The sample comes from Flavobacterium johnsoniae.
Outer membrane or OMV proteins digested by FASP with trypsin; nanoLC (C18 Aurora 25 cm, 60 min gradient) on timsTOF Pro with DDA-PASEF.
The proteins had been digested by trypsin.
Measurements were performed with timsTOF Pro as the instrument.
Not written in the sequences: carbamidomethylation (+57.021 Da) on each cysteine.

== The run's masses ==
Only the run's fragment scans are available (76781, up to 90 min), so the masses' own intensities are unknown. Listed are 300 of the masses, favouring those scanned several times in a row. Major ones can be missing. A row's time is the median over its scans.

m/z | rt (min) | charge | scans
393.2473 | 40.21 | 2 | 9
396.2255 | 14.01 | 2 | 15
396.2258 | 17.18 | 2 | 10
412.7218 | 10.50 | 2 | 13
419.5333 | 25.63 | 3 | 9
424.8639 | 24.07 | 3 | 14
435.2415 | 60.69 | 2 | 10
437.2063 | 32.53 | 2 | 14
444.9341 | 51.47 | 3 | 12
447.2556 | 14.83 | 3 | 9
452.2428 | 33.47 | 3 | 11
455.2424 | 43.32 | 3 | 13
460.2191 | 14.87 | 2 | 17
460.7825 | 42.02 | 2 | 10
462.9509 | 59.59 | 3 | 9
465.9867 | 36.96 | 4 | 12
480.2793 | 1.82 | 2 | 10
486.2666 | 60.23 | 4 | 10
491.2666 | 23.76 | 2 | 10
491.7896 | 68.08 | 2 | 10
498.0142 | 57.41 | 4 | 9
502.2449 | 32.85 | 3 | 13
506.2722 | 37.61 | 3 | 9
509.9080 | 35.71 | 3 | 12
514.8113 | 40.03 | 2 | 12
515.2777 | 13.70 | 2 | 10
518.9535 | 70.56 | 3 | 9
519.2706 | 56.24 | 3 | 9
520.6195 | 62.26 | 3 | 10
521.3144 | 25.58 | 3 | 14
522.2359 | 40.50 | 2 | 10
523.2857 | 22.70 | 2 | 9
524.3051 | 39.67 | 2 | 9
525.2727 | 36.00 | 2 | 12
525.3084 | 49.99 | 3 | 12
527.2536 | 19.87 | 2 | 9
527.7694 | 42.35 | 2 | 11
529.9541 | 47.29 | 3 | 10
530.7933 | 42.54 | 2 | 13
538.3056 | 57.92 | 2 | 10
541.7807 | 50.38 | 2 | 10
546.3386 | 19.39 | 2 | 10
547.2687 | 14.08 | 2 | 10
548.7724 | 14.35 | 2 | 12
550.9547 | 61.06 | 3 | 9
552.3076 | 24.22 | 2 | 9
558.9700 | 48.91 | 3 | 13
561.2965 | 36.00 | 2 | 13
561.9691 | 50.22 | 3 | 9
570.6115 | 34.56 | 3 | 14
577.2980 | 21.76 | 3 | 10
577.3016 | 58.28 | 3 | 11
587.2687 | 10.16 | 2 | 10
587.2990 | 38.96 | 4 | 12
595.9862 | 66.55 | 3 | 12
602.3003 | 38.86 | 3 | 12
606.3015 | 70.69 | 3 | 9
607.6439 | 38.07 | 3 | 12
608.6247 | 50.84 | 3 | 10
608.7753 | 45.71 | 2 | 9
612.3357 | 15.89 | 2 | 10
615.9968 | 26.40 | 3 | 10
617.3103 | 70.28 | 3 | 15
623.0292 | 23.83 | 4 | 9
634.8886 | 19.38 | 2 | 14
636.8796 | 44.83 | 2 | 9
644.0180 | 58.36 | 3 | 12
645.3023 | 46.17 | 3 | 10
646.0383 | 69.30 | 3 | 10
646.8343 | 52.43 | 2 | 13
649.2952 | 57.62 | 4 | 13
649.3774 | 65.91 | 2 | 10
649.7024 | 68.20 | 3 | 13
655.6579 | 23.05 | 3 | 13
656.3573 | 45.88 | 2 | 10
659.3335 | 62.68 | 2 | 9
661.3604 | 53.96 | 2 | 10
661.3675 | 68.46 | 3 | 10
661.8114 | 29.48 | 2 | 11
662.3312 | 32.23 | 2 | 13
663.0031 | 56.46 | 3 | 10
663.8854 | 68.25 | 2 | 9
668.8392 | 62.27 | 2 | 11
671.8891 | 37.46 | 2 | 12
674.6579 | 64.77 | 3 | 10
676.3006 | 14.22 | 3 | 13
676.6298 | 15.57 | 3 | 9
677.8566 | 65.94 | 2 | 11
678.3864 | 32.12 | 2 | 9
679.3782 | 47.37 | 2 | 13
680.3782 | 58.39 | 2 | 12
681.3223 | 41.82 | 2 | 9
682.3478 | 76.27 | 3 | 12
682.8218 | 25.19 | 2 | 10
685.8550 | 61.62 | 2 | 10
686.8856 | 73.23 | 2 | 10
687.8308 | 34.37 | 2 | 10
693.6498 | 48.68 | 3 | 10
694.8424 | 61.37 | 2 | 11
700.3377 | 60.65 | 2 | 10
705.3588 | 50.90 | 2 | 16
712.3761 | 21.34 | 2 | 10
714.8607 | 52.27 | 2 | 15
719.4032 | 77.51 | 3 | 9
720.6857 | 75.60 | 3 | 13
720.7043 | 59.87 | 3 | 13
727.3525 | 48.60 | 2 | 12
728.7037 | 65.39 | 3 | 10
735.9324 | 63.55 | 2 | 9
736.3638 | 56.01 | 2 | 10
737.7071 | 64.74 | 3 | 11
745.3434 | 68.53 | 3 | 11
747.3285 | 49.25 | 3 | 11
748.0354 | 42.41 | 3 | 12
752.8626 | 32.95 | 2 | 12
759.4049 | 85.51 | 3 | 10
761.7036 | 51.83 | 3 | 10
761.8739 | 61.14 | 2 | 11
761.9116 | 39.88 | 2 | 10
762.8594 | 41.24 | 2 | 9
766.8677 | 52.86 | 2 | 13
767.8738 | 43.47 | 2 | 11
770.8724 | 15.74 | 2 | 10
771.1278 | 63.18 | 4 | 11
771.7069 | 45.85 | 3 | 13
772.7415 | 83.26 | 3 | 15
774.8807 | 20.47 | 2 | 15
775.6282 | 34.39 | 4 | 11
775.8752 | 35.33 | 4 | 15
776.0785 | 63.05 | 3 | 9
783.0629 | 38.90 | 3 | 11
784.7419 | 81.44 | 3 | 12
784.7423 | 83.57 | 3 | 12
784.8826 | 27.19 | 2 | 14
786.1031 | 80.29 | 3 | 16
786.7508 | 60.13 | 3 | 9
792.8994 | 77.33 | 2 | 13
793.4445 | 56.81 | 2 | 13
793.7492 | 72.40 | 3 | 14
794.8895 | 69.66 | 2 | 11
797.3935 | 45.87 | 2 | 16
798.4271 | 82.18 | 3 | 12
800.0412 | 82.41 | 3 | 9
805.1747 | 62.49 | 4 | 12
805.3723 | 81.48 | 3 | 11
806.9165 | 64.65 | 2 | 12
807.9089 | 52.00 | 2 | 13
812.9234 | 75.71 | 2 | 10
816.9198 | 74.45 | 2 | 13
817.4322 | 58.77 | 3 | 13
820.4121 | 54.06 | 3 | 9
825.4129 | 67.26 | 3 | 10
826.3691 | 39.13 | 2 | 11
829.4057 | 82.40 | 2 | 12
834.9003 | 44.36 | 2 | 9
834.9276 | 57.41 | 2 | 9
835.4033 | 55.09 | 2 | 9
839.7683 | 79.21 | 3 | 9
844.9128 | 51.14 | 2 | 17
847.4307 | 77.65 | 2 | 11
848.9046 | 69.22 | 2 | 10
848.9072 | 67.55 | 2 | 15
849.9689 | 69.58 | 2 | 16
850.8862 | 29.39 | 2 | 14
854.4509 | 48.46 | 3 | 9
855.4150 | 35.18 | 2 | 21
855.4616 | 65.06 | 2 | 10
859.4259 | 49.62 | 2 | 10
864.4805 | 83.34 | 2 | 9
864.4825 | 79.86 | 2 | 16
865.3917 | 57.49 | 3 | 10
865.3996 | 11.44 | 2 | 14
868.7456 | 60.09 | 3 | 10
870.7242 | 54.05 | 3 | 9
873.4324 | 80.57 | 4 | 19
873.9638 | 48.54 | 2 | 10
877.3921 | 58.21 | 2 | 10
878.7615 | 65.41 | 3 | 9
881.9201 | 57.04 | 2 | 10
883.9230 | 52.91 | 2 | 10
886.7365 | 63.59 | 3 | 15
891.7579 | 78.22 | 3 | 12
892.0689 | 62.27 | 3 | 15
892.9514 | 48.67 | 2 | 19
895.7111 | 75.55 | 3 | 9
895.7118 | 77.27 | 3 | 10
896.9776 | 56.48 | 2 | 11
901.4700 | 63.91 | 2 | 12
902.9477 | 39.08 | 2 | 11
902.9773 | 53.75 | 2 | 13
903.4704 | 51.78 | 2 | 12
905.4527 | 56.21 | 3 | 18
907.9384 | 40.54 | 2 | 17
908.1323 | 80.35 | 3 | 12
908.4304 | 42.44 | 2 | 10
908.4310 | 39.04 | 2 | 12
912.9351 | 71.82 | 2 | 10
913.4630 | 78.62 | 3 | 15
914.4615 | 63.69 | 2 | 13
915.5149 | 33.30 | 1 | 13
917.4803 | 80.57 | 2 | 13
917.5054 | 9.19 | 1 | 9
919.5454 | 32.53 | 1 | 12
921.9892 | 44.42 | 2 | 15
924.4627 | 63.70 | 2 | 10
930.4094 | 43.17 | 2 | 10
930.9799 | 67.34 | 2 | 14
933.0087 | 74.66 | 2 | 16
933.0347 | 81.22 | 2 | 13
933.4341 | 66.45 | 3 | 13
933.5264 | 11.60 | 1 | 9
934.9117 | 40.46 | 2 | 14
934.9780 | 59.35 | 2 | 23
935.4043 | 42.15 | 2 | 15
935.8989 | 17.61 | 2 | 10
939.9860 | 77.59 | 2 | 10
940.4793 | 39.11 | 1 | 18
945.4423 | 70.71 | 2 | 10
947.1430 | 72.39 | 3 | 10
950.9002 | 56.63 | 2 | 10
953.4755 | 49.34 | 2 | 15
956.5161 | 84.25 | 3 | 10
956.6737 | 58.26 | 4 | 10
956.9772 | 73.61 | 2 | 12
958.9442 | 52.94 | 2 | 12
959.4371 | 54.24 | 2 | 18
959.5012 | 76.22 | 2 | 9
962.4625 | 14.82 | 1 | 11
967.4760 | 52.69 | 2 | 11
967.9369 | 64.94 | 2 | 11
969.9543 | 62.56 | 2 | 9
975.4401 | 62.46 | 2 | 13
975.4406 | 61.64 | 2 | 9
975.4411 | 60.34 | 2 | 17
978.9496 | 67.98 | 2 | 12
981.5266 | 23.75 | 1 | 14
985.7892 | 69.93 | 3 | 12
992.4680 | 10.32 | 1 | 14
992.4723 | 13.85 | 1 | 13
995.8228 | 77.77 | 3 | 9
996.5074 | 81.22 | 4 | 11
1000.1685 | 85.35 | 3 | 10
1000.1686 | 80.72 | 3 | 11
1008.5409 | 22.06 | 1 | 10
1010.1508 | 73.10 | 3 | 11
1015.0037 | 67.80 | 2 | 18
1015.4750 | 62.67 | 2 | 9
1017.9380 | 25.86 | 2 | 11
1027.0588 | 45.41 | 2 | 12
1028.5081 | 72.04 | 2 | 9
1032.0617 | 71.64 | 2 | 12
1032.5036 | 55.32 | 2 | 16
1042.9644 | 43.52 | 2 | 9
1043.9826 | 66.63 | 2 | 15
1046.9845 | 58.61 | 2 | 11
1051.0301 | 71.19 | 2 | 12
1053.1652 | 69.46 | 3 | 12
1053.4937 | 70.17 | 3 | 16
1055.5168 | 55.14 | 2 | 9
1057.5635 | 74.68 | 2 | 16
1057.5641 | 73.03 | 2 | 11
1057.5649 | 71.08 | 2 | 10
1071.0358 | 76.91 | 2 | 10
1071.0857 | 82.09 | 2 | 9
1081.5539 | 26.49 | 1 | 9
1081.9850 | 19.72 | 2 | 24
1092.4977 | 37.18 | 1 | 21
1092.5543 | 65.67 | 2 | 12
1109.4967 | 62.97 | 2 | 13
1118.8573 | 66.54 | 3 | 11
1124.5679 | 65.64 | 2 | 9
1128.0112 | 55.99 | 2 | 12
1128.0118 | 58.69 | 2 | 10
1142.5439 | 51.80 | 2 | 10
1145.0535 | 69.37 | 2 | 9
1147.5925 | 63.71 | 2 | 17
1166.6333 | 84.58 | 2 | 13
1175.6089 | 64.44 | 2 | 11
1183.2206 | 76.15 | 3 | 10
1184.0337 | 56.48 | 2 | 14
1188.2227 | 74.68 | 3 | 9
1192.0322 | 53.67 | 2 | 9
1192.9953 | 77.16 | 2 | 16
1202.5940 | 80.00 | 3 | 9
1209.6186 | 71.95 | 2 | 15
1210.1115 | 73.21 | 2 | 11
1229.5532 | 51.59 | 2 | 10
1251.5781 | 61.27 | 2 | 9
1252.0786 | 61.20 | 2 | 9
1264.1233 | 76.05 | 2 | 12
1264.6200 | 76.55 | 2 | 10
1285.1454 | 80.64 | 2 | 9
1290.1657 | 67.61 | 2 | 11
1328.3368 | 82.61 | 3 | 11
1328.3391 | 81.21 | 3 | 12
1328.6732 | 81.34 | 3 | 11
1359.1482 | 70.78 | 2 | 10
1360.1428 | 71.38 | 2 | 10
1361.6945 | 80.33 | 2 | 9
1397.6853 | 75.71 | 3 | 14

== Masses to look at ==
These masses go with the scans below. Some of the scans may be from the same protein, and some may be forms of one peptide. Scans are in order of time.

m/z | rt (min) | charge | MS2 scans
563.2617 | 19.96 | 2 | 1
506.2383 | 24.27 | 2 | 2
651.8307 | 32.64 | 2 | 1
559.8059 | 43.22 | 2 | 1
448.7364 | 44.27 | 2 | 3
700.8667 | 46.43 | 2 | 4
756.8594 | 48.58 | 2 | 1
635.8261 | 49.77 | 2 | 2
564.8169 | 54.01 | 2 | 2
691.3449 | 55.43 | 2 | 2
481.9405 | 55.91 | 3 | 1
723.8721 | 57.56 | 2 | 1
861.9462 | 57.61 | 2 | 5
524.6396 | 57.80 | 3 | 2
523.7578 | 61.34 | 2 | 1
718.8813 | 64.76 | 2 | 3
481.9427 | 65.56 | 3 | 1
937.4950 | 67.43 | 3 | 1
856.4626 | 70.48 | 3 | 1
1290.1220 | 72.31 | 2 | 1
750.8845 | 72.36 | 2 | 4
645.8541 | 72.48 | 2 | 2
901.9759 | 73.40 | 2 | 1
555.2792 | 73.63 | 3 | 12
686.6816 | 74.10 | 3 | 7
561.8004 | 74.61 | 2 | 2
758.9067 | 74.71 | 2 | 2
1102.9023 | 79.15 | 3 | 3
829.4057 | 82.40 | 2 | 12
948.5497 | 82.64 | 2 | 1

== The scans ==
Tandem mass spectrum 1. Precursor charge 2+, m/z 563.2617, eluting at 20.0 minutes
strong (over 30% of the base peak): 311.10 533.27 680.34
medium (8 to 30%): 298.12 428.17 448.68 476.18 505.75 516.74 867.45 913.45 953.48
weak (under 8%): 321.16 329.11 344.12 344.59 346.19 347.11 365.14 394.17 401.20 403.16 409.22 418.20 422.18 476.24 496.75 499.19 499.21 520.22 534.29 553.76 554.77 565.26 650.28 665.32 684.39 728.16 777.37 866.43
Proposed peptide: DGSSVFGTNNK, probability 99%
From: SusC-like TonB-dependent receptor (Fjoh_1213, A5FKM4)
Identified fragments: 476.24 = y4, 533.27 = y5, 680.34 = y6, 866.43 = y8, 953.48 = y9, 505.75 = y10²⁺, 347.11 = b4, 650.28 = b7, 496.75 = y10-H2O²⁺, 329.11 = b4-H2O, 428.17 = b5-H2O

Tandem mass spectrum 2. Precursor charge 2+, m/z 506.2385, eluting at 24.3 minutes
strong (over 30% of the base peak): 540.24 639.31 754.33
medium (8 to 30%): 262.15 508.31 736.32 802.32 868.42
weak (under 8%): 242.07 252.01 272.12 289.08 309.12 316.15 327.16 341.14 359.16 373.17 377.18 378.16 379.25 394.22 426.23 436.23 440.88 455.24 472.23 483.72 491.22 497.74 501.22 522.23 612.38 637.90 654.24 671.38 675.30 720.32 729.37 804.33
Proposed peptide: GSIDVYDSR, probability 99%
From: SusC-like TonB-dependent receptor (Fjoh_1213, A5FKM4)
Identified fragments: 262.15 = y2, 377.18 = y3, 540.24 = y4, 639.31 = y5, 754.33 = y6, 373.17 = b4, 472.23 = b5, 522.23 = y4-H2O, 736.32 = y6-H2O, 378.16 = int(DVY)

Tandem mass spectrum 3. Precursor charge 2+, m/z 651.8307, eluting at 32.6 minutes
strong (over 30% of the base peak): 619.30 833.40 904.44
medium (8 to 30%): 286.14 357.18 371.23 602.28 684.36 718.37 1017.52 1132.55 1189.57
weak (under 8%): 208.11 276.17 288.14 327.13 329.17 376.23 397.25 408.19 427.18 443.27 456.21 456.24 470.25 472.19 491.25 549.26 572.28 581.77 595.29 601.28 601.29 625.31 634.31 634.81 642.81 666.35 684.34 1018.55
Proposed peptide: LGDIADVQDTQK, probability 99%
From: Acriflavin resistance protein (Fjoh_1268, A5FKH7)
Identified fragments: 376.23 = y3, 491.25 = y4, 619.30 = y5, 718.37 = y6, 833.40 = y7, 904.44 = y8, 1017.52 = y9, 1132.55 = y10, 1189.57 = y11, 595.29 = y11²⁺, 286.14 = b3, 470.25 = b5, 684.36 = b7, 601.29 = y5-H2O, 602.28 = y5-NH3, 666.35 = b7-H2O, 642.81 = precursor-H2O²⁺, 357.18 = int(GDIA)

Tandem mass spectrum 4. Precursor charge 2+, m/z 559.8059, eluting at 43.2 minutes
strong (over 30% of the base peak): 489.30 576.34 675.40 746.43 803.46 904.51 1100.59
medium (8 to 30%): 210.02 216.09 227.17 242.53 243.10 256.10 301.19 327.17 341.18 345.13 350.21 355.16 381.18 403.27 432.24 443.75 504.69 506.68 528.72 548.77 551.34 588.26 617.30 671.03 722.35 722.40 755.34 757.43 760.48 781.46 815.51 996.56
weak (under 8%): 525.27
Proposed peptide: DVTGAVSSIAAK, probability 99%
From: SusC-like TonB-dependent receptor (Fjoh_1213, A5FKM4)
Identified fragments: 489.30 = y5, 576.34 = y6, 675.40 = y7, 803.46 = y9, 904.51 = y10, 443.75 = y10-H2O²⁺, 355.16 = b4-H2O, 525.27 = b6-H2O

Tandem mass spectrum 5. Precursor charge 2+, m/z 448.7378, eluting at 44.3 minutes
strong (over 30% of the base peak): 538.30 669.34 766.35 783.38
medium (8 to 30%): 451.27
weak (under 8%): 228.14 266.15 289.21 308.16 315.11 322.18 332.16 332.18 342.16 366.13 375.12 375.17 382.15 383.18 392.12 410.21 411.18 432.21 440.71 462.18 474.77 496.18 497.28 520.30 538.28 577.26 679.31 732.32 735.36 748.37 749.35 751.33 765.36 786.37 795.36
Proposed peptide: LNMSYLR, probability 95%
From: SusC-like TonB-dependent receptor (Fjoh_4814, A5FAF5)
Identified fragments: 451.27 = y3, 538.30 = y4, 669.34 = y5, 783.38 = y6, 228.14 = b2, 766.35 = y6-NH3, 382.15 = int(MSY), 496.18 = int(NMSY)

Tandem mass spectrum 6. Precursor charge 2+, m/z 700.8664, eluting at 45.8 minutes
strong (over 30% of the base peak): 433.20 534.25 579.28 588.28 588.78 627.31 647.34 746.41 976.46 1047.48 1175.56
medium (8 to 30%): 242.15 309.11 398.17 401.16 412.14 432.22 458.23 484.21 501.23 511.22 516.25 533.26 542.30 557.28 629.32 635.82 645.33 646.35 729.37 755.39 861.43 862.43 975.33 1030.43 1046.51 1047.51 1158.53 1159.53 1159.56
Proposed peptide: LLQADDVITNNGK, probability 90%
From: SusC-like TonB-dependent receptor (Fjoh_4814, A5FAF5)
Identified fragments: 432.22 = y4, 533.26 = y5, 646.35 = y6, 1046.51 = y10, 755.39 = b7, 579.28 = y11-NH3²⁺, 635.82 = y12-NH3²⁺

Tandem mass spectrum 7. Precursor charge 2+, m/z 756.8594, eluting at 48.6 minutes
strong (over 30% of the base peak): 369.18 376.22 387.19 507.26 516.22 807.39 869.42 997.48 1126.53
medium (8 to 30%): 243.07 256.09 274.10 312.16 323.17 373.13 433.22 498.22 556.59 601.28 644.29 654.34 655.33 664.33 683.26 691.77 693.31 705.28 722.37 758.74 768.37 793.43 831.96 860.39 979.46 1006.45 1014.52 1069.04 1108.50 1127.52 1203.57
Proposed peptide: DASLEQTNFMTQK, probability 99%
From: Acriflavin resistance protein (Fjoh_1268, A5FKH7)
Identified fragments: 376.22 = y3, 507.26 = y4, 654.34 = y5, 768.37 = y6, 869.42 = y7, 997.48 = y8, 1126.53 = y9, 274.10 = b3, 387.19 = b4, 516.22 = b5, 644.29 = b6, 1006.45 = b9, 979.46 = y8-H2O, 1108.50 = y9-H2O, 256.09 = b3-H2O, 369.18 = b4-H2O, 498.22 = b5-H2O

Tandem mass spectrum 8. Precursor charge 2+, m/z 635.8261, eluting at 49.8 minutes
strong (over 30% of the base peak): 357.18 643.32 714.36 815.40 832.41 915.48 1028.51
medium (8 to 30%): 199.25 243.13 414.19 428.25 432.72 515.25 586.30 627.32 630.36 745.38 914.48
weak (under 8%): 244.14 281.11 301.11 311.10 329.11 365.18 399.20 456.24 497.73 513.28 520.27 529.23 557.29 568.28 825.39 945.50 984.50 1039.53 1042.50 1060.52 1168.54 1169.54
Proposed peptide: LENVTAGYTFR, probability 99%
From: SusC-like TonB-dependent receptor (Fjoh_1213, A5FKM4)
Identified fragments: 586.30 = y4, 643.32 = y5, 714.36 = y6, 815.40 = y7, 914.48 = y8, 1028.51 = y9, 243.13 = b2, 357.18 = b3, 456.24 = b4, 557.29 = b5, 399.20 = y7-H2O²⁺, 428.25 = a4, 627.32 = precursor-NH3²⁺

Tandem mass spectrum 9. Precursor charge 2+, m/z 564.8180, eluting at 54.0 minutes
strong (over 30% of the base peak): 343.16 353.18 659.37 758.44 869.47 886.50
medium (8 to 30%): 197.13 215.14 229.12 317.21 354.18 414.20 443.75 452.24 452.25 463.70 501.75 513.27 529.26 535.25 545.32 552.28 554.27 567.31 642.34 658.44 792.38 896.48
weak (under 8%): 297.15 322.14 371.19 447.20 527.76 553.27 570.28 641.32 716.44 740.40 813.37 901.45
Proposed peptide: EIQVNLDAVK, probability 99%
From: Acriflavin resistance protein (Fjoh_1268, A5FKH7)
Identified fragments: 317.21 = y3, 545.32 = y5, 659.37 = y6, 758.44 = y7, 886.50 = y8, 443.75 = y8²⁺, 371.19 = b3, 642.34 = y6-NH3, 869.47 = y8-NH3, 353.18 = b3-H2O, 452.25 = b4-H2O, 215.14 = a2, 229.12 = int(LD), 343.16 = int(NLD)

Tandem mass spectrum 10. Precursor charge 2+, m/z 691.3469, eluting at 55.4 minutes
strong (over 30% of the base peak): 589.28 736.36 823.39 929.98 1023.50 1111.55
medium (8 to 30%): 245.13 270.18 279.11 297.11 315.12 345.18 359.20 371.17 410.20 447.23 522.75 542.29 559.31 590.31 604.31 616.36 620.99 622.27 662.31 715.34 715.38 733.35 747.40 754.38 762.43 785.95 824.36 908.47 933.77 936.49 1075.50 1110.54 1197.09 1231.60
Proposed peptide: SAISSISFPESEK, probability 99%
From: Uncharacterized membrane protein (SAMN05444388_105252, A0A1M5P6I6)
Identified fragments: 589.28 = y5, 736.36 = y6, 823.39 = y7, 936.49 = y8, 1023.50 = y9, 1110.54 = y10, 359.20 = b4, 559.31 = b6, 345.18 = y3-H2O, 245.13 = int(FP), 1111.55 = y10 M+1

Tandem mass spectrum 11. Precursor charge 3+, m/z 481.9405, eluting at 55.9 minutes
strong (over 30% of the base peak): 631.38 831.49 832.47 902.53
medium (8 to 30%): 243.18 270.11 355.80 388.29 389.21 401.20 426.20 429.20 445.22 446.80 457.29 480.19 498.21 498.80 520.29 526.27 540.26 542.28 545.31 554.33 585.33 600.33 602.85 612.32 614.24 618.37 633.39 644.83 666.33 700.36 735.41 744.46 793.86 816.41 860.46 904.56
Proposed peptide: IEDAIASLENIKK, probability 99%
From: Acriflavin resistance protein (Fjoh_1268, A5FKH7)
Identified fragments: 388.29 = y3, 631.38 = y5, 744.46 = y6, 831.49 = y7, 902.53 = y8, 542.28 = b5, 401.20 = int(ASLE)

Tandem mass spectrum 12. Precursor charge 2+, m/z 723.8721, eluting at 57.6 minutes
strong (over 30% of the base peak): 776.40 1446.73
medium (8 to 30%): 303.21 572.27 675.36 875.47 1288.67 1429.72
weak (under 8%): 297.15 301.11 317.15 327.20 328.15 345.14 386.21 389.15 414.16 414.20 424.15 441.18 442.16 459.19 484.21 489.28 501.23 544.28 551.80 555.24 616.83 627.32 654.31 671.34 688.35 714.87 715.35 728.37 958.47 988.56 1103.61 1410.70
Proposed peptide: ASGENLVTWADKR, probability 99%
From: SusC-like TonB-dependent receptor (Fjoh_4814, A5FAF5)
Identified fragments: 303.21 = y2, 489.28 = y4, 675.36 = y5, 776.40 = y6, 875.47 = y7, 988.56 = y8, 551.80 = y9²⁺, 1288.67 = y11, 688.35 = y12²⁺, 345.14 = b4, 459.19 = b5, 572.27 = b6, 671.34 = b7, 958.47 = b9, 441.18 = b5-H2O, 442.16 = b5-NH3, 555.24 = b6-NH3, 654.31 = b7-NH3, 317.15 = a4, 544.28 = a6, 714.87 = precursor-H2O²⁺, 715.35 = precursor-NH3²⁺, 1446.73 = precursor, 414.20 = int(GENL)

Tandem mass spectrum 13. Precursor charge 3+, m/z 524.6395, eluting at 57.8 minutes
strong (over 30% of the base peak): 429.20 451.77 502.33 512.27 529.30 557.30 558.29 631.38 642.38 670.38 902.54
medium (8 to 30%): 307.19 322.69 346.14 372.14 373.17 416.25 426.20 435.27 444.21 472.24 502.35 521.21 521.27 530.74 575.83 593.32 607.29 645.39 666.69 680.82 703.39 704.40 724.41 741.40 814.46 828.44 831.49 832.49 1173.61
Against scan 11, this peptide measures about 128.10 Da heavier. Shared peaks include scan 11's y5, y7 and y8. Shifted by that mass: that scan's b5 to 670.38 (b6 here).
Proposed peptide: KIEDAIASLENIKK, probability 90%
From: Acriflavin resistance protein (Fjoh_1268, A5FKH7)
Identified fragments: 502.33 = y4, 631.38 = y5, 831.49 = y7, 416.25 = y7²⁺, 902.54 = y8, 451.77 = y8²⁺, 557.30 = b5, 670.38 = b6, 741.40 = b7, 828.44 = b8, 307.19 = y5-H2O²⁺, 814.46 = y7-NH3, 704.40 = b13-H2O²⁺, 529.30 = a5, 642.38 = a6, 429.20 = int(IEDA), 444.21 = int(SLEN)

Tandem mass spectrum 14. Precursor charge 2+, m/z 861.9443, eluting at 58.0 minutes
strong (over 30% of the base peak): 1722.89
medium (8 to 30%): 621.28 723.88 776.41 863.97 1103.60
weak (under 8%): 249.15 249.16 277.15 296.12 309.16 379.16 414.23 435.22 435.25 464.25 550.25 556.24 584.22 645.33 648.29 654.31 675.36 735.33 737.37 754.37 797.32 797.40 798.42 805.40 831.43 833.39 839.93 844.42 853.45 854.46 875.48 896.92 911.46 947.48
Compared with scan 12, this peptide measures about 276.14 Da heavier. The peaks in common include scan 12's y5, y6 and y7. Shifted by that mass: that scan's b4 to 621.28 (b6 here), b5 to 735.33 (b7 here), b7 to 947.48 (b9 here).
Proposed peptide: IYASGENLVTWADKR, probability 99%
From: SusC-like TonB-dependent receptor (Fjoh_4814, A5FAF5)
Identified fragments: 675.36 = y5, 776.41 = y6, 875.48 = y7, 723.88 = y13²⁺, 805.40 = y14²⁺, 277.15 = b2, 435.22 = b4, 621.28 = b6, 735.33 = b7, 947.48 = b9, 249.16 = a2, 853.45 = precursor-NH3²⁺, 379.16 = int(YASG)

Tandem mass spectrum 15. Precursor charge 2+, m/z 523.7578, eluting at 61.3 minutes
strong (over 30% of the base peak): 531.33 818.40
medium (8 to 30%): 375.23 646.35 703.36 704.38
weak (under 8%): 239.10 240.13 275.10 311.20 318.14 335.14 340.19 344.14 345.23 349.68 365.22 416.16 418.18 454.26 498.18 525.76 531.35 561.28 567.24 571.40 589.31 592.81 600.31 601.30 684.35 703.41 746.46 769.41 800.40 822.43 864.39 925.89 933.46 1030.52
Proposed peptide: DLDGDGVISR, probability 99%
From: SusC-like TonB-dependent receptor (Fjoh_4814, A5FAF5)
Identified fragments: 375.23 = y3, 531.33 = y5, 646.35 = y6, 703.36 = y7, 818.40 = y8, 800.40 = y8-H2O, 498.18 = b5-H2O

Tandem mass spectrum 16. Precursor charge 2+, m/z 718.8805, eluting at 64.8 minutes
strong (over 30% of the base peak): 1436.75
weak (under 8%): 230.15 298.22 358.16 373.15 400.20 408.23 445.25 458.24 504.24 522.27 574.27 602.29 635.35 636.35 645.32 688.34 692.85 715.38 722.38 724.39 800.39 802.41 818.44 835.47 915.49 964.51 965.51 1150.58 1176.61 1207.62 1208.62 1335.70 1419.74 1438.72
Proposed peptide: TKGWELSLNFNK, probability 99%
From: SusC-like TonB-dependent receptor (Fjoh_4814, A5FAF5)
Identified fragments: 408.23 = y3, 522.27 = y4, 635.35 = y5, 722.38 = y6, 835.47 = y7, 964.51 = y8, 1150.58 = y9, 1207.62 = y10, 1335.70 = y11, 230.15 = b2, 602.29 = b5, 715.38 = b6, 802.41 = b7, 915.49 = b8, 1176.61 = b10, 818.44 = y7-NH3, 1436.75 = precursor

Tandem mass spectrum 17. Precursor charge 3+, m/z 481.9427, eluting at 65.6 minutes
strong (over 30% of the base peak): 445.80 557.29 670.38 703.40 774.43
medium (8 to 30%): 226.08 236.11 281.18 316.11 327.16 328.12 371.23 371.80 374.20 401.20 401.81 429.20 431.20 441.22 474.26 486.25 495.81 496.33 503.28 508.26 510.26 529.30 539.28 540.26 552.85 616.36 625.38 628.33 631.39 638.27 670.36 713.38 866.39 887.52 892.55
Relative to scan 13, this peptide measures about 128.09 Da lighter. Shared peaks include scan 13's b5 and b6. Shifted by that mass: that scan's y5 to 503.28 (y4 here), y7 to 703.40 (y6 here).
Proposed peptide: KIEDAIASLENIK, probability 99%
From: Acriflavin resistance protein (Fjoh_1268, A5FKH7)
Identified fragments: 503.28 = y4, 616.36 = y5, 703.40 = y6, 774.43 = y7, 887.52 = y8, 486.25 = b4, 557.29 = b5, 670.38 = b6, 539.28 = b5-H2O, 529.30 = a5, 316.11 = int(EDA)

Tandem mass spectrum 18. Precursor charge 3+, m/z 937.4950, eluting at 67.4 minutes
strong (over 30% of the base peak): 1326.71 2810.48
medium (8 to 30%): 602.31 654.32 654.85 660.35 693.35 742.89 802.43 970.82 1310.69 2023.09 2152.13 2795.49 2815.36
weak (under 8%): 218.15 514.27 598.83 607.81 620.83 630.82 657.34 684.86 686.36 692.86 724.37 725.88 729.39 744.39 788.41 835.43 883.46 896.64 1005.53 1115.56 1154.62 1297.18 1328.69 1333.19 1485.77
Proposed peptide: DKTASVTVQGQNVGVPAGTIVQQWQAK, probability 90%
From: Acriflavin resistance protein (Fjoh_1268, A5FKH7)
Identified fragments: 218.15 = y2, 660.35 = y5, 788.41 = y6, 1326.71 = y12, 1154.62 = y22²⁺, 602.31 = b6, 802.43 = b8, 1115.56 = b11, 1328.69 = b13, 693.35 = b14²⁺, 742.89 = b15²⁺, 2023.09 = b21, 1297.18 = b25²⁺, 654.85 = y12-H2O²⁺, 1310.69 = b13-H2O, 2810.48 = precursor

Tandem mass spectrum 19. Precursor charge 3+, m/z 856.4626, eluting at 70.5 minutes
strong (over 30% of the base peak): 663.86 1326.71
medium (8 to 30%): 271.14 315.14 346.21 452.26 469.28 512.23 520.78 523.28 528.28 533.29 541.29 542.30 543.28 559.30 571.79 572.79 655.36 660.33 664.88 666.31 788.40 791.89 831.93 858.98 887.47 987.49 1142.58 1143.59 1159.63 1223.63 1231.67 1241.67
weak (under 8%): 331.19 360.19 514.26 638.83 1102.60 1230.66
Proposed peptide: TASVTVQGQNVGVPAGTIVQQWQAK, probability 90%
From: Acriflavin resistance protein (Fjoh_1268, A5FKH7)
Identified fragments: 346.21 = y3, 788.40 = y6, 887.47 = y7, 1326.71 = y12, 663.86 = y12²⁺, 559.30 = b6, 1142.58 = b12, 1241.67 = b13, 542.30 = y9-H2O²⁺, 655.36 = y12-NH3²⁺, 541.29 = b6-H2O, 1223.63 = b13-H2O, 315.14 = int(QW), 1143.59 = b12 M+1

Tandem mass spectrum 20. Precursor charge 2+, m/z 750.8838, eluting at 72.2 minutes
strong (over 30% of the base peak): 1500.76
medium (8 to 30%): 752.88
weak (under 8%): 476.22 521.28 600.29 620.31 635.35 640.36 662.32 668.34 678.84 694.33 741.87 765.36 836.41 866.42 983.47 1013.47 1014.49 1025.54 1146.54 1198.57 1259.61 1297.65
Proposed peptide: RGFDVSGFFQGVGK, probability 90%
From: SusC-like TonB-dependent receptor (Fjoh_4814, A5FAF5)
Identified fragments: 635.35 = y6, 1025.54 = y10, 476.22 = b4, 662.32 = b6, 866.42 = b8, 1013.47 = b9, 1198.57 = b11, 1297.65 = b12, 741.87 = precursor-H2O²⁺, 1500.76 = precursor

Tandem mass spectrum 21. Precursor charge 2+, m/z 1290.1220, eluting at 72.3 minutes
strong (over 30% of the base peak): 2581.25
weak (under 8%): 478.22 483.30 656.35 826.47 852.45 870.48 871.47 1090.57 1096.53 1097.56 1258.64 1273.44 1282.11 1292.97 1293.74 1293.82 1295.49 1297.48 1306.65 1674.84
Proposed peptide: GM[Oxidation]LAPGITLPGSFGQSAAQTNSGNMR, probability 60%
From: SusC-like TonB-dependent receptor (Fjoh_4814, A5FAF5), if the peptide is right
Identified fragments: 656.35 = b7, 870.48 = b9, 1258.64 = b13, 852.45 = b9-H2O

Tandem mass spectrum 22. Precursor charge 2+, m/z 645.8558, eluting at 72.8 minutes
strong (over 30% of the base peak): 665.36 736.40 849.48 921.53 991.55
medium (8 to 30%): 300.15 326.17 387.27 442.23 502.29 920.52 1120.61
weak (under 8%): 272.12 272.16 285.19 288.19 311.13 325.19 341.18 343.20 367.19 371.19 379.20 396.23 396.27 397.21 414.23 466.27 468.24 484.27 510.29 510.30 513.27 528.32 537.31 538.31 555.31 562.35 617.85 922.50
Proposed peptide: GLEAALAYDVIR, probability 99%
From: SusC-like TonB-dependent receptor (Fjoh_1213, A5FKM4)
Identified fragments: 387.27 = y3, 502.29 = y4, 665.36 = y5, 736.40 = y6, 849.48 = y7, 920.52 = y8, 991.55 = y9, 1120.61 = y10, 300.15 = b3, 371.19 = b4, 442.23 = b5, 555.31 = b6, 537.31 = b6-H2O, 272.16 = a3, 343.20 = a4, 414.23 = a5, 272.12 = int(EAA)

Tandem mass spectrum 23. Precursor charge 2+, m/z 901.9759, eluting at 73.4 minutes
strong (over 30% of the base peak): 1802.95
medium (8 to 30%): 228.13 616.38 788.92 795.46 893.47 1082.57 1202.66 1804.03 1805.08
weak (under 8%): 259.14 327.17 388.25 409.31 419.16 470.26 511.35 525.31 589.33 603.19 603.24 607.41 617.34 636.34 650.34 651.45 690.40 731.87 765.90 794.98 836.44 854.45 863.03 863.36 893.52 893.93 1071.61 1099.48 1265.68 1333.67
Proposed peptide: VQIEMMNDILNQVKK, probability 90%
From: Uncharacterized membrane protein (SAMN05444388_105252, A0A1M5P6I6)
Identified fragments: 616.38 = y5, 1071.61 = y9, 1202.66 = y10, 1333.67 = y11, 731.87 = y12²⁺, 228.13 = b2, 470.26 = b4, 893.47 = precursor-NH3²⁺, 1802.95 = precursor

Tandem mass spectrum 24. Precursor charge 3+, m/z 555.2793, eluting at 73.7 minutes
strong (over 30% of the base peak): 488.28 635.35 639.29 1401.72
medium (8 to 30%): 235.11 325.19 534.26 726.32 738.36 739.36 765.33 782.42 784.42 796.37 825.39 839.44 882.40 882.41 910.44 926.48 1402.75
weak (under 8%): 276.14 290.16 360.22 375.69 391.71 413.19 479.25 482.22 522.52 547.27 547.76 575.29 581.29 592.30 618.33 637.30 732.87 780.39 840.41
Compared with scan 20, this peptide measures about 163.06 Da heavier. Recurring here: that scan's y6. Moved by the same mass: scan 20's b4 to 639.29 (b5 here), b6 to 825.39 (b7 here).
Proposed peptide: YRGFDVSGFFQGVGK, probability 90%
From: SusC-like TonB-dependent receptor (Fjoh_4814, A5FAF5)
Identified fragments: 488.28 = y5, 635.35 = y6, 782.42 = y7, 391.71 = y7²⁺, 839.44 = y8, 926.48 = y9, 639.29 = b5, 738.36 = b6, 825.39 = b7, 413.19 = b7²⁺, 882.41 = b8, 618.33 = y6-NH3, 276.14 = int(FQ)

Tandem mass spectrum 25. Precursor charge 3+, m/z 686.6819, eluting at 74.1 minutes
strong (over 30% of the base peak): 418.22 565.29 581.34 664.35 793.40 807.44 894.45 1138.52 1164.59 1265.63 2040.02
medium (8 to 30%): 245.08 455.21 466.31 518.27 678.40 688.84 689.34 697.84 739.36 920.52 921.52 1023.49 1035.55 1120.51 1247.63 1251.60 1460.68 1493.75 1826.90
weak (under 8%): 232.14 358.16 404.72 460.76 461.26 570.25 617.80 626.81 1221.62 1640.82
Proposed peptide: RLPVDPEIDETEVFWGR, probability 99%
From: SusC-like TonB-dependent receptor (Fjoh_4814, A5FAF5)
Identified fragments: 232.14 = y2, 418.22 = y3, 565.29 = y4, 664.35 = y5, 793.40 = y6, 894.45 = y7, 1023.49 = y8, 1138.52 = y9, 1251.60 = y10, 739.36 = y12²⁺, 466.31 = b4, 581.34 = b5, 678.40 = b6, 807.44 = b7, 920.52 = b8, 460.76 = b8²⁺, 1035.55 = b9, 518.27 = b9²⁺, 1164.59 = b10, 1265.63 = b11, 697.84 = b12²⁺, 1493.75 = b13, 1640.82 = b14, 1826.90 = b15, 1120.51 = y9-H2O, 1460.68 = y12-NH3, 1247.63 = b11-H2O, 688.84 = b12-H2O²⁺, 245.08 = int(DE), 358.16 = int(EID), 455.21 = int(DPEI), 461.26 = b8²⁺ M+1, 689.34 = b12-H2O²⁺ M+1

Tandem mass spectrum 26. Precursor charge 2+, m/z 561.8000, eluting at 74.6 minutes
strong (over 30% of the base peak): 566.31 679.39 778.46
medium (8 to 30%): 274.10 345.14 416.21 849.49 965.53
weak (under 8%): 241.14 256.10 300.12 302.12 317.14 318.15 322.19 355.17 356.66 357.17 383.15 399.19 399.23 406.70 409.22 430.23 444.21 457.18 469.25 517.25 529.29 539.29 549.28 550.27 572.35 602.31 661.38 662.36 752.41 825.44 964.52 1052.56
Proposed peptide: ASDAVLPFFR, probability 99%
From: SusC-like TonB-dependent receptor (Fjoh_4814, A5FAF5)
Identified fragments: 322.19 = y2, 469.25 = y3, 566.31 = y4, 679.39 = y5, 778.46 = y6, 849.49 = y7, 964.52 = y8, 274.10 = b3, 345.14 = b4, 444.21 = b5, 549.28 = y4-NH3, 662.36 = y5-NH3, 256.10 = b3-H2O, 317.14 = a4, 416.21 = a5

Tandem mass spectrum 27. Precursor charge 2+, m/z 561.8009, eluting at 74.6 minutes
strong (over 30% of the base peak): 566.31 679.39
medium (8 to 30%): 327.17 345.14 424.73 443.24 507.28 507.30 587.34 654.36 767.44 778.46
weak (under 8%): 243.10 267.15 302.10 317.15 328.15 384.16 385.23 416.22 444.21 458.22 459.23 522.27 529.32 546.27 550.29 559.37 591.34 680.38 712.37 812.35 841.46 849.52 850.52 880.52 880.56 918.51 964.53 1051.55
The same precursor as scan 26 and at about the same time. The peaks in common include scan 26's b4, b5, y4, y5, y6 and y8.
Proposed peptide: ASDAVLPFFR, probability 99%
From: SusC-like TonB-dependent receptor (Fjoh_4814, A5FAF5)
Identified fragments: 566.31 = y4, 679.39 = y5, 778.46 = y6, 964.53 = y8, 1051.55 = y9, 345.14 = b4, 444.21 = b5, 317.15 = a4, 416.22 = a5

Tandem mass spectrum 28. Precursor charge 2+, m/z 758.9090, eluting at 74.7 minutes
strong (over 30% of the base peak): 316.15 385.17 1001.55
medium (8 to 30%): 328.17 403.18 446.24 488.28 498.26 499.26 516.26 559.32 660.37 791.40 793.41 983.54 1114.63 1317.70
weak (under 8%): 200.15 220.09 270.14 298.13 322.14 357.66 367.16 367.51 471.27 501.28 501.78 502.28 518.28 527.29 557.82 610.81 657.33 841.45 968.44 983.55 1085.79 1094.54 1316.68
Proposed peptide: SLSDLPIMTLGANGK, probability 99%
From: Acriflavin resistance protein (Fjoh_1268, A5FKH7)
Identified fragments: 446.24 = y5, 559.32 = y6, 660.37 = y7, 791.40 = y8, 1001.55 = y10, 501.28 = y10²⁺, 1114.63 = y11, 557.82 = y11²⁺, 1316.68 = y13, 403.18 = b4, 516.26 = b5, 983.54 = y10-H2O, 270.14 = b3-H2O, 385.17 = b4-H2O, 498.26 = b5-H2O, 316.15 = int(LSD), 501.78 = y10²⁺ M+1, 502.28 = y10²⁺ M+2

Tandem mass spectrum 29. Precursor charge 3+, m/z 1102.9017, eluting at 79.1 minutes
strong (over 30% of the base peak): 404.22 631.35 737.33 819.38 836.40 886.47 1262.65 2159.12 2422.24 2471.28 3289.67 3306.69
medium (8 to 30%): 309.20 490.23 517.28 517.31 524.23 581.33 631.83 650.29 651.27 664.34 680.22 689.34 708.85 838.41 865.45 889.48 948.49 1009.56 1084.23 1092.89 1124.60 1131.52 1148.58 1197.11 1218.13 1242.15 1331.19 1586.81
Proposed peptide: MQGYGLSVPQVQQTILTSNLDFPTGNIQTR, probability 90%
From: Acriflavin resistance protein (Fjoh_1268, A5FKH7)
Identified fragments: 404.22 = y3, 517.31 = y4, 631.35 = y5, 886.47 = y8, 517.28 = y9²⁺, 1148.58 = y10, 2471.28 = y22, 650.29 = b6, 737.33 = b7, 836.40 = b8, 2159.12 = b20, 1131.52 = y10-NH3, 819.38 = b8-NH3, 3306.69 = precursor, 490.23 = int(NLDF)

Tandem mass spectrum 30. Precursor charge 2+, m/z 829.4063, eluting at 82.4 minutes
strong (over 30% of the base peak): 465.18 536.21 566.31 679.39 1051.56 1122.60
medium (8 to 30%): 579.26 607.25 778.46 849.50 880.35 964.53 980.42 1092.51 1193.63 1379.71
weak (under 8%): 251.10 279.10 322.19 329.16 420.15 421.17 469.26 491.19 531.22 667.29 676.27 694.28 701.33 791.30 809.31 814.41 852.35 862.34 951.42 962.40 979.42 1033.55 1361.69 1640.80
Against scan 27, this peptide measures about 535.21 Da heavier. The peaks in common include scan 27's y4, y5, y6, y8 and y9. Moved by the same mass: scan 27's b4 to 880.35 (b8 here), b5 to 979.42 (b9 here).
Proposed peptide: DYWAASDAVLPFFR, probability 99%
From: SusC-like TonB-dependent receptor (Fjoh_4814, A5FAF5)
Identified fragments: 322.19 = y2, 469.26 = y3, 566.31 = y4, 679.39 = y5, 778.46 = y6, 849.50 = y7, 964.53 = y8, 1051.56 = y9, 1122.60 = y10, 1193.63 = y11, 1379.71 = y12, 279.10 = b2, 465.18 = b3, 536.21 = b4, 607.25 = b5, 694.28 = b6, 809.31 = b7, 880.35 = b8, 979.42 = b9, 1092.51 = b10, 1033.55 = y9-H2O, 1361.69 = y12-H2O, 676.27 = b6-H2O, 791.30 = b7-H2O, 862.34 = b8-H2O, 251.10 = a2, 579.26 = a5, 852.35 = a8, 951.42 = a9, 329.16 = int(WAA), 980.42 = b9 M+1

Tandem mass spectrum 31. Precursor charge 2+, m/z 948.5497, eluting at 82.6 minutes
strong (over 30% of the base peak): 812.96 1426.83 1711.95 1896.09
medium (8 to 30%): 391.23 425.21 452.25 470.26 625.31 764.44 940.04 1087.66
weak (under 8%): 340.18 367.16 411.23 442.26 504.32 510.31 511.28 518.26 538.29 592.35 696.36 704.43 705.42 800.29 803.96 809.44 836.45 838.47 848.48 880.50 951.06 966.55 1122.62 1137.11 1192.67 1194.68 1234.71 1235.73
Proposed peptide: LASPTPEIAIQALSIFPK, probability 99%
From: Thioesterase (BKM63_14085, A0A1J7CPR0)
Identified fragments: 391.23 = y3, 504.32 = y4, 704.43 = y6, 1087.66 = y10, 1426.83 = y13, 764.44 = y14²⁺, 812.96 = y15²⁺, 1711.95 = y16, 470.26 = b5, 696.36 = b7, 809.44 = b8, 1192.67 = b12, 592.35 = y11-NH3²⁺, 705.42 = y13-NH3²⁺, 803.96 = y15-H2O²⁺, 452.25 = b5-H2O, 940.04 = precursor-NH3²⁺, 1896.09 = precursor, 340.18 = int(PEI), 411.23 = int(PEIA), 538.29 = int(PTPEI)

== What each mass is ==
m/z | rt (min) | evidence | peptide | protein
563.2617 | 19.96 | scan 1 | DGSSVFGTNNK | SusC-like TonB-dependent receptor (A5FKM4)
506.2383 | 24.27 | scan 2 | GSIDVYDSR | SusC-like TonB-dependent receptor (A5FKM4)
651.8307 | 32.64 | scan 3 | LGDIADVQDTQK | Acriflavin resistance protein (A5FKH7)
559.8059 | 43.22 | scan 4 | DVTGAVSSIAAK | SusC-like TonB-dependent receptor (A5FKM4)
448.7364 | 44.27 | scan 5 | LNMSYLR | SusC-like TonB-dependent receptor (A5FAF5)
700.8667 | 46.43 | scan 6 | LLQADDVITNNGK | SusC-like TonB-dependent receptor (A5FAF5)
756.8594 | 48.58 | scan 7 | DASLEQTNFMTQK | Acriflavin resistance protein (A5FKH7)
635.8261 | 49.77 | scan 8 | LENVTAGYTFR | SusC-like TonB-dependent receptor (A5FKM4)
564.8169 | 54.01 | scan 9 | EIQVNLDAVK | Acriflavin resistance protein (A5FKH7)
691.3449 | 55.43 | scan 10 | SAISSISFPESEK | Uncharacterized membrane protein (A0A1M5P6I6)
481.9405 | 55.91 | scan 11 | IEDAIASLENIKK | Acriflavin resistance protein (A5FKH7)
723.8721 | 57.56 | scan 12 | ASGENLVTWADKR | SusC-like TonB-dependent receptor (A5FAF5)
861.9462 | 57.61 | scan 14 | IYASGENLVTWADKR | SusC-like TonB-dependent receptor (A5FAF5)
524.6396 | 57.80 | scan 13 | KIEDAIASLENIKK | Acriflavin resistance protein (A5FKH7)
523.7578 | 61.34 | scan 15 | DLDGDGVISR | SusC-like TonB-dependent receptor (A5FAF5)
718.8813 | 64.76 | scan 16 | TKGWELSLNFNK | SusC-like TonB-dependent receptor (A5FAF5)
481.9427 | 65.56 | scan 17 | KIEDAIASLENIK | Acriflavin resistance protein (A5FKH7)
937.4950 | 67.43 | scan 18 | DKTASVTVQGQNVGVPAGTIVQQWQAK | Acriflavin resistance protein (A5FKH7)
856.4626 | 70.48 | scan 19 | TASVTVQGQNVGVPAGTIVQQWQAK | Acriflavin resistance protein (A5FKH7)
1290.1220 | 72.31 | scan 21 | GM[Oxidation]LAPGITLPGSFGQSAAQTNSGNMR (uncertain) | SusC-like TonB-dependent receptor (A5FAF5), if the peptide is right
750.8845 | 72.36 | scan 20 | RGFDVSGFFQGVGK | SusC-like TonB-dependent receptor (A5FAF5)
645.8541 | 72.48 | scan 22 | GLEAALAYDVIR | SusC-like TonB-dependent receptor (A5FKM4)
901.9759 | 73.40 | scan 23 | VQIEMMNDILNQVKK | Uncharacterized membrane protein (A0A1M5P6I6)
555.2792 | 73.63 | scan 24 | YRGFDVSGFFQGVGK | SusC-like TonB-dependent receptor (A5FAF5)
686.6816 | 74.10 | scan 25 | RLPVDPEIDETEVFWGR | SusC-like TonB-dependent receptor (A5FAF5)
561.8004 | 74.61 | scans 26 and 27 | ASDAVLPFFR | SusC-like TonB-dependent receptor (A5FAF5)
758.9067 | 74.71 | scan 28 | SLSDLPIMTLGANGK | Acriflavin resistance protein (A5FKH7)
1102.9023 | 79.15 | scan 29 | MQGYGLSVPQVQQTILTSNLDFPTGNIQTR | Acriflavin resistance protein (A5FKH7)
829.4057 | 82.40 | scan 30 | DYWAASDAVLPFFR | SusC-like TonB-dependent receptor (A5FAF5)
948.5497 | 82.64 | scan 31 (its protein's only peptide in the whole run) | LASPTPEIAIQALSIFPK | Thioesterase (A0A1J7CPR0) (rests on one peptide)

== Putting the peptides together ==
- Scans 1, 2, 4, 8 and 22: 5 peptides of SusC-like TonB-dependent receptor (Fjoh_1213, A5FKM4). These scans cover residues 223-234, 682-692, 793-801, 832-843 and 1015-1025 of its 1090 residues.
- Scans 3, 7, 9, 11, 13, 17, 18, 19, 28 and 29: 10 peptides of Acriflavin resistance protein (Fjoh_1268, A5FKH7). These scans cover residues 66-79, 132-146, 182-221, 254-265, 575-587 and 810-836 of its 1058 residues.
- Scans 5, 6, 12, 14, 15, 16, 20, 24, 25, 26, 27 and 30: 11 peptides of SusC-like TonB-dependent receptor (Fjoh_4814, A5FAF5). These scans cover residues 790-801, 859-871, 897-906, 937-951, 953-966, 1018-1024 and 1049-1079 of its 1095 residues. Scan 21 may belong here too.
- Scans 10 and 23: 2 peptides of Uncharacterized membrane protein (SAMN05444388_105252, A0A1M5P6I6). These scans cover residues 9-21 and 219-233 of its 233 residues.